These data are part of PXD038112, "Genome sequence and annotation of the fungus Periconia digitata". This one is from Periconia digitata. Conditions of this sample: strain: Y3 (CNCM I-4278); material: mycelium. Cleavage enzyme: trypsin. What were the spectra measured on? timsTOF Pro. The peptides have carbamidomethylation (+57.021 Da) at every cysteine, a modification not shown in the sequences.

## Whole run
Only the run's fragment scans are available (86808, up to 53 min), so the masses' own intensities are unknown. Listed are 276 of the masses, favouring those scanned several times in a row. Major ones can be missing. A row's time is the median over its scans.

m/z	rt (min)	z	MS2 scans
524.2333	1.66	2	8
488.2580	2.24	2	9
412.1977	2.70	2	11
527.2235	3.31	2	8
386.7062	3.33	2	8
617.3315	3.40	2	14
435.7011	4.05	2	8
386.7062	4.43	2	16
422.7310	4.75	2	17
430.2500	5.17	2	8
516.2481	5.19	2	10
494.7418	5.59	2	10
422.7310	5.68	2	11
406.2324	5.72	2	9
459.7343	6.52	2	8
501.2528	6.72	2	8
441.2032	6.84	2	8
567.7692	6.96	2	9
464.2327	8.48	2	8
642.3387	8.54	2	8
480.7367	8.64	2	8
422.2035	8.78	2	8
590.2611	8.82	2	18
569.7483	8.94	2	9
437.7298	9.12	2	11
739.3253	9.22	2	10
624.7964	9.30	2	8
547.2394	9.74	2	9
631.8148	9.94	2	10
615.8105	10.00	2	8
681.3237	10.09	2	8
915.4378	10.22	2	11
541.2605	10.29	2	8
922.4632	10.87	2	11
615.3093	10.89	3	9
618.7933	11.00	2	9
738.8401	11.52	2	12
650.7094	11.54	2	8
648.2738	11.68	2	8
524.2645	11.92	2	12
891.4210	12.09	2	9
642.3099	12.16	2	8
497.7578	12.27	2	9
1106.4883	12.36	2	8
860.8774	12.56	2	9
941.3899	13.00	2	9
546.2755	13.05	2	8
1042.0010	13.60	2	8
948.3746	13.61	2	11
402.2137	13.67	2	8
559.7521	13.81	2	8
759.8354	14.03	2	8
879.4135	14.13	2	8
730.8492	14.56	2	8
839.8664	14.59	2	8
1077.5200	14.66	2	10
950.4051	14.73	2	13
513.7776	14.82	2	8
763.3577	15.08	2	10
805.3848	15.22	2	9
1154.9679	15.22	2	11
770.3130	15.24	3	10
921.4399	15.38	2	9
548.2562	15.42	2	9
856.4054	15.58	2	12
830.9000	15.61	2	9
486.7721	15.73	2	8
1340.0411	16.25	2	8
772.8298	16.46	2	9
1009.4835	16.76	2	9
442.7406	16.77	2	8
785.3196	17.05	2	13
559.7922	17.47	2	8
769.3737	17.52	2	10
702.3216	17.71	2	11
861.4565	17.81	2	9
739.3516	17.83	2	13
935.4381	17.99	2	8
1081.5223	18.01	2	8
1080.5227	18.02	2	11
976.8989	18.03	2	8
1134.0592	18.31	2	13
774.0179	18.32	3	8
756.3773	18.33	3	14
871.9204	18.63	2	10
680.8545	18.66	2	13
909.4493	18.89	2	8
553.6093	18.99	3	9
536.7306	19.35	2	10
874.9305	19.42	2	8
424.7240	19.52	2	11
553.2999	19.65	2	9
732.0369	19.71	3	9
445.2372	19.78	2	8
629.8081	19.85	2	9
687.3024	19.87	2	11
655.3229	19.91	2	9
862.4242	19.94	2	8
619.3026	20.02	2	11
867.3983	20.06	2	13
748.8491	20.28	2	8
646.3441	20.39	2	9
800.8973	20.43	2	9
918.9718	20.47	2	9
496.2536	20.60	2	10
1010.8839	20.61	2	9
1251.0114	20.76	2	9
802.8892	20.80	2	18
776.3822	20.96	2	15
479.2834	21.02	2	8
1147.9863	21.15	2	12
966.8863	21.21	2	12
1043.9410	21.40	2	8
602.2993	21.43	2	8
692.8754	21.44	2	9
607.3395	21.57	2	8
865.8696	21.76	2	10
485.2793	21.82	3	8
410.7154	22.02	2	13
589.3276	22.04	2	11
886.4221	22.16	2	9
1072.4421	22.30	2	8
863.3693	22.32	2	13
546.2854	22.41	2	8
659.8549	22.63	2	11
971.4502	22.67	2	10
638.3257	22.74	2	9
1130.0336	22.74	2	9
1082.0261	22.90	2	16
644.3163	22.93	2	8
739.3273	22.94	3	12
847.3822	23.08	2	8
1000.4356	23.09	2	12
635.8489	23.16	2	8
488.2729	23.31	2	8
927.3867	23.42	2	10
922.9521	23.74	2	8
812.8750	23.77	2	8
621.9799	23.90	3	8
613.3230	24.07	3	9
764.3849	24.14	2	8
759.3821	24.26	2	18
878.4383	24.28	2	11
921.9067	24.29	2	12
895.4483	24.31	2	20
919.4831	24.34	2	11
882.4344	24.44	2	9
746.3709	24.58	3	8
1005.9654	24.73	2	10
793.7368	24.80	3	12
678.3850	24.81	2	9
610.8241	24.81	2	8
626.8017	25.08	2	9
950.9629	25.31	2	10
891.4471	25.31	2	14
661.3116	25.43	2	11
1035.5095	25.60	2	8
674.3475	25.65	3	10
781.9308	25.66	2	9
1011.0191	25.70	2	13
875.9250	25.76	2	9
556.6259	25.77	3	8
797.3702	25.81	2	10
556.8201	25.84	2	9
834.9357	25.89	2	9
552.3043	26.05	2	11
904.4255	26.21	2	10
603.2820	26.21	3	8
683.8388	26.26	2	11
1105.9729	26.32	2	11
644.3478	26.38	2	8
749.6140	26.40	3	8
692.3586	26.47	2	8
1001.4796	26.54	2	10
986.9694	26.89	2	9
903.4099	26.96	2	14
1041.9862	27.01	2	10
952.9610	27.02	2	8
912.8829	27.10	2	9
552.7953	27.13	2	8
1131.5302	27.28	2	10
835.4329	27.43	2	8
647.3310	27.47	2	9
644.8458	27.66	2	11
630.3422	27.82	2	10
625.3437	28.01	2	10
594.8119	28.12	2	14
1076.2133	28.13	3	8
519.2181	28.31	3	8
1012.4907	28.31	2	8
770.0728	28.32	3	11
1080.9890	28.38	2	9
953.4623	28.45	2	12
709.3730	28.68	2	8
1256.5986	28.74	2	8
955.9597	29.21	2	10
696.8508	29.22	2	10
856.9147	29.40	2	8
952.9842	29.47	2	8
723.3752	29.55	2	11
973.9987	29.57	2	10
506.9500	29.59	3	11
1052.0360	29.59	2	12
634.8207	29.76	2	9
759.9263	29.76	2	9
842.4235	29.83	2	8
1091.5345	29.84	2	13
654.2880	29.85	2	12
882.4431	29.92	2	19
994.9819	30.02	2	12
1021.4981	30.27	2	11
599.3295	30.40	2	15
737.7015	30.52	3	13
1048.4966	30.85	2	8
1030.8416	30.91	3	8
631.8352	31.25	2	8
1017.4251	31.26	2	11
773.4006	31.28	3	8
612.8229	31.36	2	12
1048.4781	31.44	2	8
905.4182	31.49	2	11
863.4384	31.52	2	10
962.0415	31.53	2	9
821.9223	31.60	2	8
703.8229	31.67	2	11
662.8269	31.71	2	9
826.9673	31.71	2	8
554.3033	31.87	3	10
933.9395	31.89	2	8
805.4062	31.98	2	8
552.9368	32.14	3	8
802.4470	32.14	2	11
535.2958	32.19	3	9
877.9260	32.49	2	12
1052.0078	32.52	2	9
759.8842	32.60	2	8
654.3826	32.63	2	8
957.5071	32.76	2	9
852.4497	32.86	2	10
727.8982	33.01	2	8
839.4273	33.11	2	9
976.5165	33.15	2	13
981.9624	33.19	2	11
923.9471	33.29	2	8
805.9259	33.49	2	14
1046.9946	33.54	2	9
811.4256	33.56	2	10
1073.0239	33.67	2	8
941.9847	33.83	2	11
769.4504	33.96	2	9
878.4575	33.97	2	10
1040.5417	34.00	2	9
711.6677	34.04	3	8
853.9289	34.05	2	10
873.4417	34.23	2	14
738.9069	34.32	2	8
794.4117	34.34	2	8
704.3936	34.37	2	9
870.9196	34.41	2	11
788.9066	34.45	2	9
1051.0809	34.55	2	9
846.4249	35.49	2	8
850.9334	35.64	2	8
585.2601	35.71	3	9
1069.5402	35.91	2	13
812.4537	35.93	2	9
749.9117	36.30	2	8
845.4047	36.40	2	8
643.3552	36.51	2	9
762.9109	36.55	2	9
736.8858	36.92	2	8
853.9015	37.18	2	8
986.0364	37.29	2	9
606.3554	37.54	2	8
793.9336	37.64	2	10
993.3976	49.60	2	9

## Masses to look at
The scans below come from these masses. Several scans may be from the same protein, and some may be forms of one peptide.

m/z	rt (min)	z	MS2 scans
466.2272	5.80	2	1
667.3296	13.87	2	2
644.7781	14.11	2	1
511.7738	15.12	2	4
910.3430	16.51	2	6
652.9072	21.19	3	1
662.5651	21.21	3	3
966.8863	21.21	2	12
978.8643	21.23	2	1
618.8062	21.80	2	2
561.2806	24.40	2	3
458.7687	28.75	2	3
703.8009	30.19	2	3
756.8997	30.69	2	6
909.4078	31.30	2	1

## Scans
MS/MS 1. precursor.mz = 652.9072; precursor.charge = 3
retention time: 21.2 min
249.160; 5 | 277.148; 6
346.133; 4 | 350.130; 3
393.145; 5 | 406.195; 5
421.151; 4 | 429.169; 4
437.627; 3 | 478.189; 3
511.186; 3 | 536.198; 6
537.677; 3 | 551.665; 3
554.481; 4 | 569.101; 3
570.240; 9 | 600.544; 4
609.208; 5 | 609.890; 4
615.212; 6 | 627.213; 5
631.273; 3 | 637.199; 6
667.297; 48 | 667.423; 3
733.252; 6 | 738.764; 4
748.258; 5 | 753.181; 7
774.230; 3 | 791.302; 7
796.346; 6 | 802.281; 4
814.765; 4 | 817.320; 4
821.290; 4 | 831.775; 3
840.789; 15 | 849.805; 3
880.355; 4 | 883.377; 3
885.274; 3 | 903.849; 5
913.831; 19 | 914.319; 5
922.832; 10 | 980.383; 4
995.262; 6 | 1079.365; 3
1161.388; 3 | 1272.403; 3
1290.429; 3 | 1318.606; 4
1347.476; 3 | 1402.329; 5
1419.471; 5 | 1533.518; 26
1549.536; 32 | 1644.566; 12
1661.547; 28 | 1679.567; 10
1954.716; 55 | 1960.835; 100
Best hit: LYEGGAGGDDDSEPGHDEL with an aluminium ion in place of three protons (+23.958 Da); the site is not settled, 40%; or something unlisted, 60%
From: Endoplasmic reticulum chaperone BiP (PDIGIT_LOCUS5104, A0A9W4U9G3), if the peptide is right
Peak annotations:
a2	249.160
b3	406.195
y6	667.297
y15-H2O++	738.764
y7	796.346
y17++	840.789
y8	883.377
y9-H2O	980.383
b12	1161.388
b13-H2O	1272.403
b13	1290.429
y14-H2O	1419.471
y16-H2O	1533.518

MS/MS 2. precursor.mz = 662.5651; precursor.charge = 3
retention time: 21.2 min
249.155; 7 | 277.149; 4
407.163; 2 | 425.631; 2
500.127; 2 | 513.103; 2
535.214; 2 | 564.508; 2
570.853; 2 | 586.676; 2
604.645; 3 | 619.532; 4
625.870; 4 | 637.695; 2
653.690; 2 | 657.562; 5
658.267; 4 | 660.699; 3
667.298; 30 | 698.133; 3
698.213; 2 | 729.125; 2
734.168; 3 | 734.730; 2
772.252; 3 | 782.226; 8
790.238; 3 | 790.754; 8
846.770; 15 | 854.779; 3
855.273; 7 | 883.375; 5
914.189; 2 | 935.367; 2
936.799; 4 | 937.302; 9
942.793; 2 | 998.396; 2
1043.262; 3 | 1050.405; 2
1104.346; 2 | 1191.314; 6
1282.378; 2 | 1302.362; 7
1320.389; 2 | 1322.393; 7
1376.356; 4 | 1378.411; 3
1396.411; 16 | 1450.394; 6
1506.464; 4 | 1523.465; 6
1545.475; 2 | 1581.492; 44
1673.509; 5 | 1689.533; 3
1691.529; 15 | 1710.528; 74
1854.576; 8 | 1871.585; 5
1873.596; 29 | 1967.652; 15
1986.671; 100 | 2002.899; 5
Best hit: LYEGGAGGDDDSEPGHDEL, carrying an iron(III) ion in place of three protons (+52.911 Da) at an undetermined site, 90%
From: Endoplasmic reticulum chaperone BiP (PDIGIT_LOCUS5104, A0A9W4U9G3)
Peak annotations:
a2	249.155
b2	277.149
y12-H2O++	660.699
y6	667.298
y13++	698.213
y16++	790.754
y17++	855.273
b10	935.367
y18++	936.799
b11	1050.405
y12-H2O	1320.389
y15	1523.465
y17-H2O	1691.529
b18	1854.576

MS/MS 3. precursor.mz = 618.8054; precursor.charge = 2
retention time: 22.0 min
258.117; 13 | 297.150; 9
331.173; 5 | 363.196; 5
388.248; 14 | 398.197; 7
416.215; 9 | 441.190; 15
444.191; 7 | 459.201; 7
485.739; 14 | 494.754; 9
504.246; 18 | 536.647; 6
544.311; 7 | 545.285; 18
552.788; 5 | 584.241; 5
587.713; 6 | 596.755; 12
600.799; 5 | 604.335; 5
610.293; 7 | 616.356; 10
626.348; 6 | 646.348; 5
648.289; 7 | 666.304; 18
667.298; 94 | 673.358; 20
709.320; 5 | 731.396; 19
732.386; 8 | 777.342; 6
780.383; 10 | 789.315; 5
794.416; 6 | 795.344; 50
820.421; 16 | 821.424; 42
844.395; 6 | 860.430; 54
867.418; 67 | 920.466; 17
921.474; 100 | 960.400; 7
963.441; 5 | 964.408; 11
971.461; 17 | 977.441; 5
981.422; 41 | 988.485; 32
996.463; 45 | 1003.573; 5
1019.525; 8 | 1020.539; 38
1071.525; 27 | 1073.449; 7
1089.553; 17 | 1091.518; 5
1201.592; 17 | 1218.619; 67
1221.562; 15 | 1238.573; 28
Best hit: FTQEDIDAGIK, 85%; or something unlisted, 15%
From: Uncharacterized protein (PDIGIT_LOCUS10603, A0A9W4XTX7)
Peak annotations:
y4	388.248
y9-H2O++	485.739
y9++	494.754
y10++	545.285
prec-NH3++	610.293
y6	616.356
y7	731.396
y8	860.430
b9-NH3	960.400
y9-NH3	971.461
y9	988.485
y10-H2O	1071.525
y10	1089.553

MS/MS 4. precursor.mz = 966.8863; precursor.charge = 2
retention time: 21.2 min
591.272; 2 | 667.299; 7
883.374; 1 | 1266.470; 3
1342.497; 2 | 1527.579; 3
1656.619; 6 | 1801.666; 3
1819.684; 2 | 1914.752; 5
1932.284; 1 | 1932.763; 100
Best hit: LYEGGAGGDDDSEPGHDEL, 90%
From: Endoplasmic reticulum chaperone BiP (PDIGIT_LOCUS5104, A0A9W4U9G3)
Peak annotations:
b6	591.272
y6	667.299
y8	883.374
b13	1266.470
y13	1342.497
y16	1527.579
y17	1656.619
b18	1801.666
y18	1819.684
prec	1932.763

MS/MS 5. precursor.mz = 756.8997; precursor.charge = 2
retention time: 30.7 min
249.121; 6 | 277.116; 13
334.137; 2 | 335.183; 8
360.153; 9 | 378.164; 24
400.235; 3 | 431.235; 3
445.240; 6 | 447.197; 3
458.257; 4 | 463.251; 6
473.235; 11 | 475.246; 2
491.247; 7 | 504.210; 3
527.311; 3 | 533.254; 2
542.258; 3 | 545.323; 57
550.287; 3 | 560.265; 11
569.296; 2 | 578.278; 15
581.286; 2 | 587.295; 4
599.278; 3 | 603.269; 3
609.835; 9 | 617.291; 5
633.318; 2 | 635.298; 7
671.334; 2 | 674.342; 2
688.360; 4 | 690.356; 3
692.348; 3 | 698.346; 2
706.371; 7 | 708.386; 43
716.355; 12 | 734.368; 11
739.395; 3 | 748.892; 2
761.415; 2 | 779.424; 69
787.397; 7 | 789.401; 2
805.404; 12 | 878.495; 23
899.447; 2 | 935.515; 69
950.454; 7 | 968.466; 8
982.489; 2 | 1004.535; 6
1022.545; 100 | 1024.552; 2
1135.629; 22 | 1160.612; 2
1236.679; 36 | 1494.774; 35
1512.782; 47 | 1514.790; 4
Best hit: FETLSGVAYPITSK, 99%
From: Endoplasmic reticulum chaperone BiP (PDIGIT_LOCUS5104, A0A9W4U9G3)
Peak annotations:
a2	249.121
b2	277.116
b3-H2O	360.153
b3	378.164
y8-NH3++	431.235
internal-AYPI	445.240
a4	463.251
b4-H2O	473.235
b4	491.247
y5-H2O	527.311
y5	545.323
a5	550.287
b5-H2O	560.265
b5	578.278
y12-H2O++	609.835
b6-H2O	617.291
b6	635.298
a7	706.371
y6	708.386
b7-H2O	716.355
b7	734.368
y7-H2O	761.415
y7	779.424
b8-H2O	787.397
b8	805.404
y8	878.495
y9	935.515
b9-H2O	950.454
b9	968.466
y10-H2O	1004.535
y10	1022.545
y11	1135.629
y12	1236.679
prec	1512.782

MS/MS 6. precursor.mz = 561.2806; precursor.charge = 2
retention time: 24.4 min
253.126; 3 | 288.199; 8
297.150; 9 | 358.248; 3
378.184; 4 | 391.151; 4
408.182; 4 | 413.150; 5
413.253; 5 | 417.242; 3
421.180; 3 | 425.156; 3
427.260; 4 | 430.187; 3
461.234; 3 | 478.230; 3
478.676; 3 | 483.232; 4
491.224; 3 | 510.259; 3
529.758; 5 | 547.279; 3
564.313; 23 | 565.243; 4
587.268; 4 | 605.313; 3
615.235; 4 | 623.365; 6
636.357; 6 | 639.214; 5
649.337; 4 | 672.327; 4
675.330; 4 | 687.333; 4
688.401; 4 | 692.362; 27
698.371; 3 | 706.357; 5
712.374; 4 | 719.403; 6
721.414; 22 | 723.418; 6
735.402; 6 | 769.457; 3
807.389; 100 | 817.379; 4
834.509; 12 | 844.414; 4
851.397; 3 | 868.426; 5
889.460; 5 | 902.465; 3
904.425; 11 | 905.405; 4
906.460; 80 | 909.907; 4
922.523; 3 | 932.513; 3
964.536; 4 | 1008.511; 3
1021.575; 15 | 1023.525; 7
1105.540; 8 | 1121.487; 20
Best hit: NTVDGAFELR, 99%
From: Uncharacterized protein (PDIGIT_LOCUS10603, A0A9W4XTX7)
Peak annotations:
y2	288.199
b3-H2O	297.150
y3	417.242
b4	430.187
internal-AFEL	461.234
y4-NH3	547.279
y4	564.313
y6-NH3	675.330
y6	692.362
y7	807.389
y8	906.460

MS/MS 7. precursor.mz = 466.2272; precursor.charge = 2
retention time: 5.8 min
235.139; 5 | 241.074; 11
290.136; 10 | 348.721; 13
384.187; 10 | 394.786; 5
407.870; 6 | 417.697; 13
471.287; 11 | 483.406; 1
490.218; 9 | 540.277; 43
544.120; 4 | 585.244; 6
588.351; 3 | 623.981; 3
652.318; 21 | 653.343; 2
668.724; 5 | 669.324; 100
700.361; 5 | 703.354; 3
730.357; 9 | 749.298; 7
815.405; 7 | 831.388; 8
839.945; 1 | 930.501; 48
Best hit: none found

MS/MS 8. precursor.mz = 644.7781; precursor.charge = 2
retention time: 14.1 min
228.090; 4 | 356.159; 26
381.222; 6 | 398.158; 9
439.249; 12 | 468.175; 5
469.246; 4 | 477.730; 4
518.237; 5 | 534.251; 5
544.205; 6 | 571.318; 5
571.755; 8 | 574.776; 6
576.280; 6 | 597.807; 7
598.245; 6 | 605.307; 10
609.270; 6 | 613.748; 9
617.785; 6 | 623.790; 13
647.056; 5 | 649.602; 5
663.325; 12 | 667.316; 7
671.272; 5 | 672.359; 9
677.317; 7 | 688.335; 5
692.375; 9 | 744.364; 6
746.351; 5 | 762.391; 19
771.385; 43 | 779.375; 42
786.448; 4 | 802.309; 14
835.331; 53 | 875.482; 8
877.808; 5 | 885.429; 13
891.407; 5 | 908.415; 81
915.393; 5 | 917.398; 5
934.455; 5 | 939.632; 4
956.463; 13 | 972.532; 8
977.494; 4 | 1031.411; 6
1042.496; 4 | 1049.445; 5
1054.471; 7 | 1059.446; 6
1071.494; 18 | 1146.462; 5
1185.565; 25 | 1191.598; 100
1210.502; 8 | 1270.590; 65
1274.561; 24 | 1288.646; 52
Best hit: AGTGSIMCSYNK, 90%
From: beta-glucosidase (PDIGIT_LOCUS6259, A0A9W4UDW2)
Peak annotations:
y5	671.272
y6	802.309
y7	915.393
y9	1059.446

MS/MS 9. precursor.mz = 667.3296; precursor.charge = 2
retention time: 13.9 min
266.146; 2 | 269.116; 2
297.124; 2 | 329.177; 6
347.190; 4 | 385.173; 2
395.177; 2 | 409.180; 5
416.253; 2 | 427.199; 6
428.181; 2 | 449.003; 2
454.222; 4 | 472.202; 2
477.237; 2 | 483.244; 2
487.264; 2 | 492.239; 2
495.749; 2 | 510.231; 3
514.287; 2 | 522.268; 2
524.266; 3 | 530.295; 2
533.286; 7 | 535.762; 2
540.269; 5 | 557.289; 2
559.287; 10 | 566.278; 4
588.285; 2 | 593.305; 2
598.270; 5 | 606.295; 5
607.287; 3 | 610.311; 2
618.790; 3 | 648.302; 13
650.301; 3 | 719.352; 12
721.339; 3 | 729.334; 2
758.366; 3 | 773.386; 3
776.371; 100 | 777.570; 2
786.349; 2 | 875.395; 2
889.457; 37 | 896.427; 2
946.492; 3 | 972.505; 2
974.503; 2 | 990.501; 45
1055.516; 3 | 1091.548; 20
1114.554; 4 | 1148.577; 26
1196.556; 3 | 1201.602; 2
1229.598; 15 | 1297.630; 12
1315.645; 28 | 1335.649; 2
Best hit: NAGTTLGADSVEAK, 99%
From: Uncharacterized protein (PDIGIT_LOCUS10603, A0A9W4XTX7)
Peak annotations:
y3-H2O	329.177
y3	347.190
y10++	495.749
y5	533.286
b6-H2O	540.269
y12-NH3++	566.278
y13++	610.311
y7	719.352
y8-H2O	758.366
y8	776.371
y9	889.457
y10	990.501
y11	1091.548
y12	1148.577
y13-H2O	1201.602

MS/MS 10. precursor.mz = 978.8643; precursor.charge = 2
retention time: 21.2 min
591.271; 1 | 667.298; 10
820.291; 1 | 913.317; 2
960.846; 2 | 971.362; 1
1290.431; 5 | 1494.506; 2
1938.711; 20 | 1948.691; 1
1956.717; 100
Best hit: LYEGGAGGDDDSEPGHDEL with an aluminium ion in place of three protons (+23.958 Da) (unlocalised), 40%; or something unlisted, 60%
From: Endoplasmic reticulum chaperone BiP (PDIGIT_LOCUS5104, A0A9W4U9G3), if the peptide is right
Peak annotations:
b6	591.271
y6	667.298
y7	820.291
b18++	913.317
b13	1290.431
y15	1494.506
prec	1956.717

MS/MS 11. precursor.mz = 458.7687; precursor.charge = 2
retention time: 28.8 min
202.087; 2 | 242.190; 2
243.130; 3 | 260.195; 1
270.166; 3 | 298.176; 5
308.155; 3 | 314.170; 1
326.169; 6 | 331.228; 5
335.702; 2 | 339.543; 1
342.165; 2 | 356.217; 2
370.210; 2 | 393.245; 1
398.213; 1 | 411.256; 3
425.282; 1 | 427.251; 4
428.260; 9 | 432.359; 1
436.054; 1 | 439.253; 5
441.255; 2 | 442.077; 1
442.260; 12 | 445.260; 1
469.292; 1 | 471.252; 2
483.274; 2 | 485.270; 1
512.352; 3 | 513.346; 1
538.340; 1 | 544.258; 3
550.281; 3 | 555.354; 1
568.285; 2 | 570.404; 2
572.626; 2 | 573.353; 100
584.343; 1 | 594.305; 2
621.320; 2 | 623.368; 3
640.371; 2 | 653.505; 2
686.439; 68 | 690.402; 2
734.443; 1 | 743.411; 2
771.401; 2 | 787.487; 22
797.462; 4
Best hit: ETLLEAIK, 98%
From: Endoplasmic reticulum chaperone BiP (PDIGIT_LOCUS5104, A0A9W4U9G3)
Peak annotations:
internal-LE	243.130
y2	260.195
internal-LEA	314.170
b3-H2O	326.169
y3	331.228
internal-LLE	356.217
internal-LLEA	427.251
b4-H2O	439.253
y4-H2O	442.260
y5	573.353
y6	686.439
y7	787.487

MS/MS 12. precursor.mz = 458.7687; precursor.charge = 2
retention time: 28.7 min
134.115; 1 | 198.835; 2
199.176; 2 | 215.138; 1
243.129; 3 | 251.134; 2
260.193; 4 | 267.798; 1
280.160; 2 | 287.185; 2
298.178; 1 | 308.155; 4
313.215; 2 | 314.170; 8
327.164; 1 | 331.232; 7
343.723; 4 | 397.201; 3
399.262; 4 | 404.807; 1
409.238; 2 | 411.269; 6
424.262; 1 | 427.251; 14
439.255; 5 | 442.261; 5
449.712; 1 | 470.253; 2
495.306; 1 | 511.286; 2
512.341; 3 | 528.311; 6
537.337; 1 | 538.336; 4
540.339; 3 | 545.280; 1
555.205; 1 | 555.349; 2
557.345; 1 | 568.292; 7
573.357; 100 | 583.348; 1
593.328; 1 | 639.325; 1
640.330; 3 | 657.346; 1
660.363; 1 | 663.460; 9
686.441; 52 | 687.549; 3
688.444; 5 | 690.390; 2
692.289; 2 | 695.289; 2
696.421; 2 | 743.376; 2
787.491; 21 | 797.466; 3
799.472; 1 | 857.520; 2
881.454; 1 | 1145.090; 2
Same precursor as scan 11 and at about the same time. The peaks in common include scan 11's y2, y3, y5, y6 and y7.
Best hit: ETLLEAIK, 95%
From: Endoplasmic reticulum chaperone BiP (PDIGIT_LOCUS5104, A0A9W4U9G3)
Peak annotations:
internal-TL	215.138
y2	260.193
y5++	287.185
internal-LEA	314.170
y3	331.232
y6++	343.723
internal-LLEA	427.251
b4-H2O	439.255
y4-H2O	442.261
y5-H2O	555.349
b5-H2O	568.292
y5	573.357
b6-H2O	639.325
b6	657.346
y6	686.441
y7	787.491

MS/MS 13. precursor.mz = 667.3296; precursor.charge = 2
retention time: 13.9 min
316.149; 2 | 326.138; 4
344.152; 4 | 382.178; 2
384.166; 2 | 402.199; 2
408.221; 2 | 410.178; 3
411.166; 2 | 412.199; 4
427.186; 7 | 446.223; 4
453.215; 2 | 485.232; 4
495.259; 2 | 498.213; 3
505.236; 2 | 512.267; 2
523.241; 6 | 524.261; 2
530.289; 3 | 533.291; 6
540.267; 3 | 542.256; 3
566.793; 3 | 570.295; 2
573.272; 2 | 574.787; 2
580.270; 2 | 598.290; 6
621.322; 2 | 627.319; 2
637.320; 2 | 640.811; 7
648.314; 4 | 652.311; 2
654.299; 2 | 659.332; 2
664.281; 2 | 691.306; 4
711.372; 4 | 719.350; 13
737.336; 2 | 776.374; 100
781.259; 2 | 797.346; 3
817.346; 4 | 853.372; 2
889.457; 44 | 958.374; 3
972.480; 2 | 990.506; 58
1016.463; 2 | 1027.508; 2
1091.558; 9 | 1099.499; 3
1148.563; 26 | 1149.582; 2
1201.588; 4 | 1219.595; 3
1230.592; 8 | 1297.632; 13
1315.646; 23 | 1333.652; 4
The same precursor as scan 9 and at about the same time. Recurring here: that scan's y5, y7, y8, y9, y10, y11 and y12.
Best hit: NAGTTLGADSVEAK, 99%
From: Uncharacterized protein (PDIGIT_LOCUS10603, A0A9W4XTX7)
Peak annotations:
internal-SVE	316.149
b4-H2O	326.138
b4	344.152
b5-H2O	427.186
y5	533.291
b6-H2O	540.267
y12++	574.787
b7-NH3	598.290
y6	648.314
y7	719.350
y8	776.374
y9	889.457
y10-H2O	972.480
y10	990.506
y11	1091.558
b12-NH3	1099.499
y12	1148.563
y13-H2O	1201.588
y13	1219.595
prec	1333.652

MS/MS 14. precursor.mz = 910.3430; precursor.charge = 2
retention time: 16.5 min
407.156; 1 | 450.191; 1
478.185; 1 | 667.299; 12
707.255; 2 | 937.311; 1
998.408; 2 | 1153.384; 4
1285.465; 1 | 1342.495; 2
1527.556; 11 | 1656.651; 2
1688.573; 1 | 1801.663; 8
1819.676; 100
Against scan 4, the neutral mass is about 113.09 Da lighter. The peaks in common include that scan's y6, y13, y16 and y17. Moved by the same mass: that scan's b6 to 478.185 (b5 here), b13 to 1153.384 (b12 here), b18 to 1688.573 (b17 here).
Best hit: YEGGAGGDDDSEPGHDEL, 99%
From: Endoplasmic reticulum chaperone BiP (PDIGIT_LOCUS5104, A0A9W4U9G3)
Peak annotations:
b4	407.156
b5	478.185
y6	667.299
b8	707.255
b10	937.311
y9	998.408
b12	1153.384
y12	1285.465
y13	1342.495
y16	1527.556
y17	1656.651
b17	1688.573
prec	1819.676

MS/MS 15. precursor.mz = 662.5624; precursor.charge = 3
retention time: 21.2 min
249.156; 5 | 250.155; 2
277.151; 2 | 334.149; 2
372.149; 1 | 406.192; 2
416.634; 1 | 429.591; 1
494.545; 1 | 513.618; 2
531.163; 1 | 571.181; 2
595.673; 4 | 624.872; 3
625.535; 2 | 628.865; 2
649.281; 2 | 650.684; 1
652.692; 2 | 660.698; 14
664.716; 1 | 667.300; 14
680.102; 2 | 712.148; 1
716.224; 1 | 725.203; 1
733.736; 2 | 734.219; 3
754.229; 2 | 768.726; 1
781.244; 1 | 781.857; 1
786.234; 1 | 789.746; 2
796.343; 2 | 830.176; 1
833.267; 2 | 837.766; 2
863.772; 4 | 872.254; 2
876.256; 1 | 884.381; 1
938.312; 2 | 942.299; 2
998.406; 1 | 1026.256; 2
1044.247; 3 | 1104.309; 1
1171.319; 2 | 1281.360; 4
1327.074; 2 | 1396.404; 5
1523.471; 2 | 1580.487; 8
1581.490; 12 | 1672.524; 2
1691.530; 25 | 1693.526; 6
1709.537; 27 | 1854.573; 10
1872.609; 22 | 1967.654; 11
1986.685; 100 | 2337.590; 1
The same precursor as scan 2 and at about the same time. A modification may sit on another residue here, which would move the fragments between the two sites. The peaks in common include scan 2's b2, b18, y6 and y15.
Best hit: LYEGGAGGDDDSEPGHDEL + an iron(III) ion in place of three protons (+52.911 Da) (site open), 90%
From: Endoplasmic reticulum chaperone BiP (PDIGIT_LOCUS5104, A0A9W4U9G3)
Peak annotations:
a2	249.156
b2	277.151
b3	406.192
y18+++	624.872
y12-H2O++	660.698
y6	667.300
y14++	733.736
y7	796.343
y9	998.406
y11	1281.360
y15	1523.471
y16	1580.487
y16 M+1	1581.490
y17-H2O	1691.530
y17	1709.537
b18	1854.573
y18	1872.609

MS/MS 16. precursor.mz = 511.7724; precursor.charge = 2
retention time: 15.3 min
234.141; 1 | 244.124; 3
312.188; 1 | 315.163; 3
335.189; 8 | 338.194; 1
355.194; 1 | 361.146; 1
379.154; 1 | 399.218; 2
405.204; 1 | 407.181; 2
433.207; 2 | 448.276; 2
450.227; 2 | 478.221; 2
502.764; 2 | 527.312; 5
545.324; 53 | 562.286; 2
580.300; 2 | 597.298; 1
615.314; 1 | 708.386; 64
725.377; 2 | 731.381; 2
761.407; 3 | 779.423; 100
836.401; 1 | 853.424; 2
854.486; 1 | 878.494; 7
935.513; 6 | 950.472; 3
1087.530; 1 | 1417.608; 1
Against scan 5, this peptide measures about 490.25 Da lighter. The peaks in common include scan 5's y5, y6, y7, y8 and y9. Moved by the same mass: that scan's b9 to 478.221 (b5 here).
Best hit: SGVAYPITSK, 99%
From: Endoplasmic reticulum chaperone BiP (PDIGIT_LOCUS5104, A0A9W4U9G3)
Peak annotations:
y2	234.141
b3	244.124
internal-PIT	312.188
b4	315.163
y3	335.189
internal-PITS	399.218
y4	448.276
a5	450.227
b5	478.221
prec-H2O++	502.764
y5-H2O	527.312
y5	545.324
y6	708.386
y7-H2O	761.407
y7	779.423
y8	878.494
y9	935.513

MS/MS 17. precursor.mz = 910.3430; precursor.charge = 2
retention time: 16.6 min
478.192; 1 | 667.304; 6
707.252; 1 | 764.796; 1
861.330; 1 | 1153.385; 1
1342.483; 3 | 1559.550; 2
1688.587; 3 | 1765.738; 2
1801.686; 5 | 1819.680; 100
Same precursor as scan 14 and at about the same time. Recurring here: that scan's b5, b8, b12, b17, y6 and y13.
Best hit: YEGGAGGDDDSEPGHDEL, 90%
From: Endoplasmic reticulum chaperone BiP (PDIGIT_LOCUS5104, A0A9W4U9G3)
Peak annotations:
b5	478.192
y6	667.304
b8	707.252
b12	1153.385
y13	1342.483
b16	1559.550
b17	1688.587
prec	1819.680

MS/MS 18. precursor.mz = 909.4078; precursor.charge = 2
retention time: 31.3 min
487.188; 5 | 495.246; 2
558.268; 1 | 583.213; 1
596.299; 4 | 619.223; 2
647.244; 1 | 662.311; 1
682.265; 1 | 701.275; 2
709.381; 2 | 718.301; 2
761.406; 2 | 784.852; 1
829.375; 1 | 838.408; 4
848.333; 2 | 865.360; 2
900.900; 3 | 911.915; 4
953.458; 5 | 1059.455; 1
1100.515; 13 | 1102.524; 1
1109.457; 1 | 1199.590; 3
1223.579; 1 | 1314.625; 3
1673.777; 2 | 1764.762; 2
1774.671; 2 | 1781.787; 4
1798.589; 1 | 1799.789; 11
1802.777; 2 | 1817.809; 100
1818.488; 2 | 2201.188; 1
Best hit: GSSNGTDVFDEITYGGAK, 90%
From: Uncharacterized protein (PDIGIT_LOCUS10603, A0A9W4XTX7)
Peak annotations:
b6-NH3	487.188
y6	596.299
b7	619.223
b8-NH3	701.275
y7	709.381
b8	718.301
y15-H2O++	784.852
b9-NH3	848.333
b9	865.360
prec-NH3++	900.900
y9	953.458
y10	1100.515
b11	1109.457
y11	1199.590
y12	1314.625
y16	1673.777
prec	1817.809

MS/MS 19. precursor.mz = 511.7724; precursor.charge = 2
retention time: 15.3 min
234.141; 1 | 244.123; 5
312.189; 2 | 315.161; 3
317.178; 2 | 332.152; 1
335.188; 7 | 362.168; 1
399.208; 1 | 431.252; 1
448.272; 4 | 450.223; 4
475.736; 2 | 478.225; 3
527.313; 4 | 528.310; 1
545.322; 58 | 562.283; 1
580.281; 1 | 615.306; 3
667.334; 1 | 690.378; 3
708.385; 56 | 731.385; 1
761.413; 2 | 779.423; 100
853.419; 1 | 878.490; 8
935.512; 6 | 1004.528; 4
The same precursor as scan 16 and at about the same time. The peaks in common include scan 16's y2, y3, y4, y5, y6, y7, y8 and y9.
Best hit: SGVAYPITSK, 99%
From: Endoplasmic reticulum chaperone BiP (PDIGIT_LOCUS5104, A0A9W4U9G3)
Peak annotations:
y2	234.141
b3	244.123
internal-PIT	312.189
b4	315.161
y3-H2O	317.178
y3	335.188
y4-NH3	431.252
y4	448.272
b5	478.225
y5-H2O	527.313
y5	545.322
y6-H2O	690.378
y6	708.385
y7-H2O	761.413
y7	779.423
y8	878.490
y9	935.512

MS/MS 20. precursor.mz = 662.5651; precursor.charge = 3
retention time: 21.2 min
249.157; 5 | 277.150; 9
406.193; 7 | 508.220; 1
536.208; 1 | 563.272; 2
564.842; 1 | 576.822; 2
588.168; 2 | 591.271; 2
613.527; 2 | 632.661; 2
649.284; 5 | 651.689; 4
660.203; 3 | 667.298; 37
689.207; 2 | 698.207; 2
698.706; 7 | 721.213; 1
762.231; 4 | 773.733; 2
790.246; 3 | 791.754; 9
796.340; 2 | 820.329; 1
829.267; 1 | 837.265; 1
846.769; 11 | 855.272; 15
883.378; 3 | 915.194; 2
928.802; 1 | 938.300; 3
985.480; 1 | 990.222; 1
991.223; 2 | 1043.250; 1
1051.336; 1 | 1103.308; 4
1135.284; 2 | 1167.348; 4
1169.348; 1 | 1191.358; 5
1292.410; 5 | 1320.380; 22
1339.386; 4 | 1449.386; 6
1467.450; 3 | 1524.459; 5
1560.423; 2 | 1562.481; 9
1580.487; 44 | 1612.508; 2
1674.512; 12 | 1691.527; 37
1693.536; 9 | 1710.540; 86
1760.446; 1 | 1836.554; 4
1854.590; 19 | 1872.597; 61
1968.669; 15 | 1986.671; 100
Same precursor as scan 2 and at about the same time. A modification may sit on another residue here, which would move the fragments between the two sites. Shared peaks include scan 2's b2, b18, y6, y13++ and y17++.
Best hit: LYEGGAGGDDDSEPGHDEL and an iron(III) ion in place of three protons (+52.911 Da), position not fixed by the fragments, 90%
From: Endoplasmic reticulum chaperone BiP (PDIGIT_LOCUS5104, A0A9W4U9G3)
Peak annotations:
a2	249.157
b2	277.150
b3	406.193
internal-PGHDE	536.208
b6	591.271
y6-H2O	649.284
y6	667.298
y13-H2O++	689.207
y13++	698.207
y15++	762.231
y7	796.340
b9	820.329
y17++	855.272
y8	883.378
y9	1051.336
b11	1103.308
y12-H2O	1320.380
y16-H2O	1562.481
y16	1580.487
y17-H2O	1691.527
b18-H2O	1836.554
b18	1854.590
y18	1872.597

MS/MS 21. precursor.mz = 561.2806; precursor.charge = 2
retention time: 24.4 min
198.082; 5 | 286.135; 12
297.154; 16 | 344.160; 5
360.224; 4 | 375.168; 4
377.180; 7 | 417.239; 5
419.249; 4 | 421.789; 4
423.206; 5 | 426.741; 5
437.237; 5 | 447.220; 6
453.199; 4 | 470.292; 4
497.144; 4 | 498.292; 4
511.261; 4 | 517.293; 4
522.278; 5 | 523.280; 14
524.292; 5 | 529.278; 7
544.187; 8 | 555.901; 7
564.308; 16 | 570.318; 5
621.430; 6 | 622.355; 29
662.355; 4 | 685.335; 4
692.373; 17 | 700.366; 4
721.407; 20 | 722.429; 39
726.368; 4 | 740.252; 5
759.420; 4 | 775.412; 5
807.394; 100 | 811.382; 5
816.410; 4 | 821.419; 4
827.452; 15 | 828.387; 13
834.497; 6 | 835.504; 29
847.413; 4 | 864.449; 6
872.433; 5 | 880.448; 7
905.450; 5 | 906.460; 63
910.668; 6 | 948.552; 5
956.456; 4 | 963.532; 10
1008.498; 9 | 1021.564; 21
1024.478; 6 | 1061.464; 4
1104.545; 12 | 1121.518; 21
The same precursor as scan 6 and at about the same time. The peaks in common include scan 6's y3, y4, y6, y7 and y8.
Best hit: NTVDGAFELR, 99%
From: Uncharacterized protein (PDIGIT_LOCUS10603, A0A9W4XTX7)
Peak annotations:
b2-H2O	198.082
b3-H2O	297.154
y3	417.239
y4	564.308
y6	692.373
y7	807.394
y8	906.460

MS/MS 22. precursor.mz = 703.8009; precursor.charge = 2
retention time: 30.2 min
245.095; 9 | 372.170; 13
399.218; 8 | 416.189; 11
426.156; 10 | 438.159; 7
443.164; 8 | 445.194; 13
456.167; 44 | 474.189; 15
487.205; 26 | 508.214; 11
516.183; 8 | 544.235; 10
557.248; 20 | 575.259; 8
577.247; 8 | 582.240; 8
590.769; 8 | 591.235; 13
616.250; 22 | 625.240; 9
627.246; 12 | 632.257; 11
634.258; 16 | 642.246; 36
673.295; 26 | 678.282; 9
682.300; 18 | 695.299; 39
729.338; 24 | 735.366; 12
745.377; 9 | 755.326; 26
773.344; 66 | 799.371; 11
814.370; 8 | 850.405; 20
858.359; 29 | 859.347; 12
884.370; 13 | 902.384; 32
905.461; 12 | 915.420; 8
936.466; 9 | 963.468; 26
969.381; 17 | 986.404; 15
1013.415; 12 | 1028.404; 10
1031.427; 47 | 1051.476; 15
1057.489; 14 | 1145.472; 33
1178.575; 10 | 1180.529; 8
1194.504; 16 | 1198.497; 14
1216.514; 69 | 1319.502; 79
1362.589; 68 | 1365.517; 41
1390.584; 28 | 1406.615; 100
Best hit: ETQDWLEENAAT, 99%
From: Endoplasmic reticulum chaperone BiP (PDIGIT_LOCUS5104, A0A9W4U9G3)
Peak annotations:
b4-H2O	456.167
b4	474.189
y5-H2O	487.205
internal-DWLE	544.235
y6-H2O	616.250
y6	634.258
b5-H2O	642.246
prec-NH3++	695.299
y7-H2O	729.338
b6-H2O	755.326
b6	773.344
b7-H2O	884.370
b7	902.384
y8-H2O	915.420
b8-H2O	1013.415
b8	1031.427
b9	1145.472
b10-H2O	1198.497
b10	1216.514

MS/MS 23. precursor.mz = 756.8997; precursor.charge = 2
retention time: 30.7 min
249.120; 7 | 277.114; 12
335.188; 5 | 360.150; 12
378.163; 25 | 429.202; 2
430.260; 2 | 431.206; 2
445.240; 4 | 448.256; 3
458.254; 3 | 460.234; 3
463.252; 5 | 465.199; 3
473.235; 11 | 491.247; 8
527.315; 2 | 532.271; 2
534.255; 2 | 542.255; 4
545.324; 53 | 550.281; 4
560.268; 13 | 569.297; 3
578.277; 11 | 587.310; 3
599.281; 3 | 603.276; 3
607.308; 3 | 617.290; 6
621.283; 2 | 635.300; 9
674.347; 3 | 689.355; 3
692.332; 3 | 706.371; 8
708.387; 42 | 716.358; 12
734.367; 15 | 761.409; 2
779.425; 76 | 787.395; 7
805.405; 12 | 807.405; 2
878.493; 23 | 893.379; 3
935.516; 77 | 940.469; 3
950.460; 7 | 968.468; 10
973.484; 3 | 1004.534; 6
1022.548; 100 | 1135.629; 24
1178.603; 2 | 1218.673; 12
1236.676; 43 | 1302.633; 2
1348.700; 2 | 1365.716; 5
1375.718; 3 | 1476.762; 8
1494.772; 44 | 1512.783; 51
Same precursor as scan 5 and at about the same time. Shared peaks include that scan's y5, y6, y7, y8, y9, y10, y11 and y12.
Best hit: FETLSGVAYPITSK, 99%
From: Endoplasmic reticulum chaperone BiP (PDIGIT_LOCUS5104, A0A9W4U9G3)
Peak annotations:
a2	249.120
b2	277.114
y3	335.188
b3-H2O	360.150
b3	378.163
y4-H2O	430.260
internal-AYPI	445.240
a4	463.252
b4-H2O	473.235
b4	491.247
y5-H2O	527.315
y5	545.324
a5	550.281
b5-H2O	560.268
b5	578.277
a6	607.308
b6-H2O	617.290
b6	635.300
a7	706.371
y6	708.387
b7-H2O	716.358
b7	734.367
y7-H2O	761.409
y7	779.425
b8-H2O	787.395
b8	805.405
y8	878.493
y9	935.516
a9	940.469
b9-H2O	950.460
b9	968.468
y10-H2O	1004.534
y10	1022.548
y11	1135.629
b11	1178.603
y12-H2O	1218.673
y12	1236.676
y13-NH3	1348.700
y13	1365.716
prec	1512.783

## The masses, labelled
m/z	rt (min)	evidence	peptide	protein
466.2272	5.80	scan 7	unknown	-
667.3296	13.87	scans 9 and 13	NAGTTLGADSVEAK	Uncharacterized protein (A0A9W4XTX7)
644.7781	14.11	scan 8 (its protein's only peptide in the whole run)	AGTGSIMCSYNK	beta-glucosidase (A0A9W4UDW2) (rests on one peptide)
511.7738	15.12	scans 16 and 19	SGVAYPITSK	Endoplasmic reticulum chaperone BiP (A0A9W4U9G3)
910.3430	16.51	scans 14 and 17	YEGGAGGDDDSEPGHDEL	Endoplasmic reticulum chaperone BiP (A0A9W4U9G3)
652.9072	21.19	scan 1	LYEGGAGGDDDSEPGHDEL + an aluminium ion in place of three protons (+23.958 Da) (site open) (only a guess)	Endoplasmic reticulum chaperone BiP (A0A9W4U9G3), if the peptide is right
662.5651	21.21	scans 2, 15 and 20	LYEGGAGGDDDSEPGHDEL with an iron(III) ion in place of three protons (+52.911 Da) (unlocalised)	Endoplasmic reticulum chaperone BiP (A0A9W4U9G3)
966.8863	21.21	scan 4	LYEGGAGGDDDSEPGHDEL	Endoplasmic reticulum chaperone BiP (A0A9W4U9G3)
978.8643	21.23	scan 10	LYEGGAGGDDDSEPGHDEL, carrying an aluminium ion in place of three protons (+23.958 Da) at an undetermined site (only a guess)	Endoplasmic reticulum chaperone BiP (A0A9W4U9G3), if the peptide is right
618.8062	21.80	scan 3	FTQEDIDAGIK	Uncharacterized protein (A0A9W4XTX7)
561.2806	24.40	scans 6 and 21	NTVDGAFELR	Uncharacterized protein (A0A9W4XTX7)
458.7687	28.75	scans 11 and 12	ETLLEAIK	Endoplasmic reticulum chaperone BiP (A0A9W4U9G3)
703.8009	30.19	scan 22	ETQDWLEENAAT	Endoplasmic reticulum chaperone BiP (A0A9W4U9G3)
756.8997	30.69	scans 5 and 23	FETLSGVAYPITSK	Endoplasmic reticulum chaperone BiP (A0A9W4U9G3)
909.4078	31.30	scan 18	GSSNGTDVFDEITYGGAK	Uncharacterized protein (A0A9W4XTX7)

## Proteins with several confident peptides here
- Scans 2, 4, 5, 11, 12, 14, 15, 16, 17, 19, 20, 22 and 23: 6 peptides of Endoplasmic reticulum chaperone BiP (PDIGIT_LOCUS5104, A0A9W4U9G3). These scans cover residues 613-632 and 642-674 of its 674 residues. Scans 1 and 10 may belong here too.
- Scans 3, 6, 9, 13, 18 and 21: 4 peptides of Uncharacterized protein (PDIGIT_LOCUS10603, A0A9W4XTX7). These scans cover residues 135-144, 290-300, 437-454 and 514-527 of its 549 residues.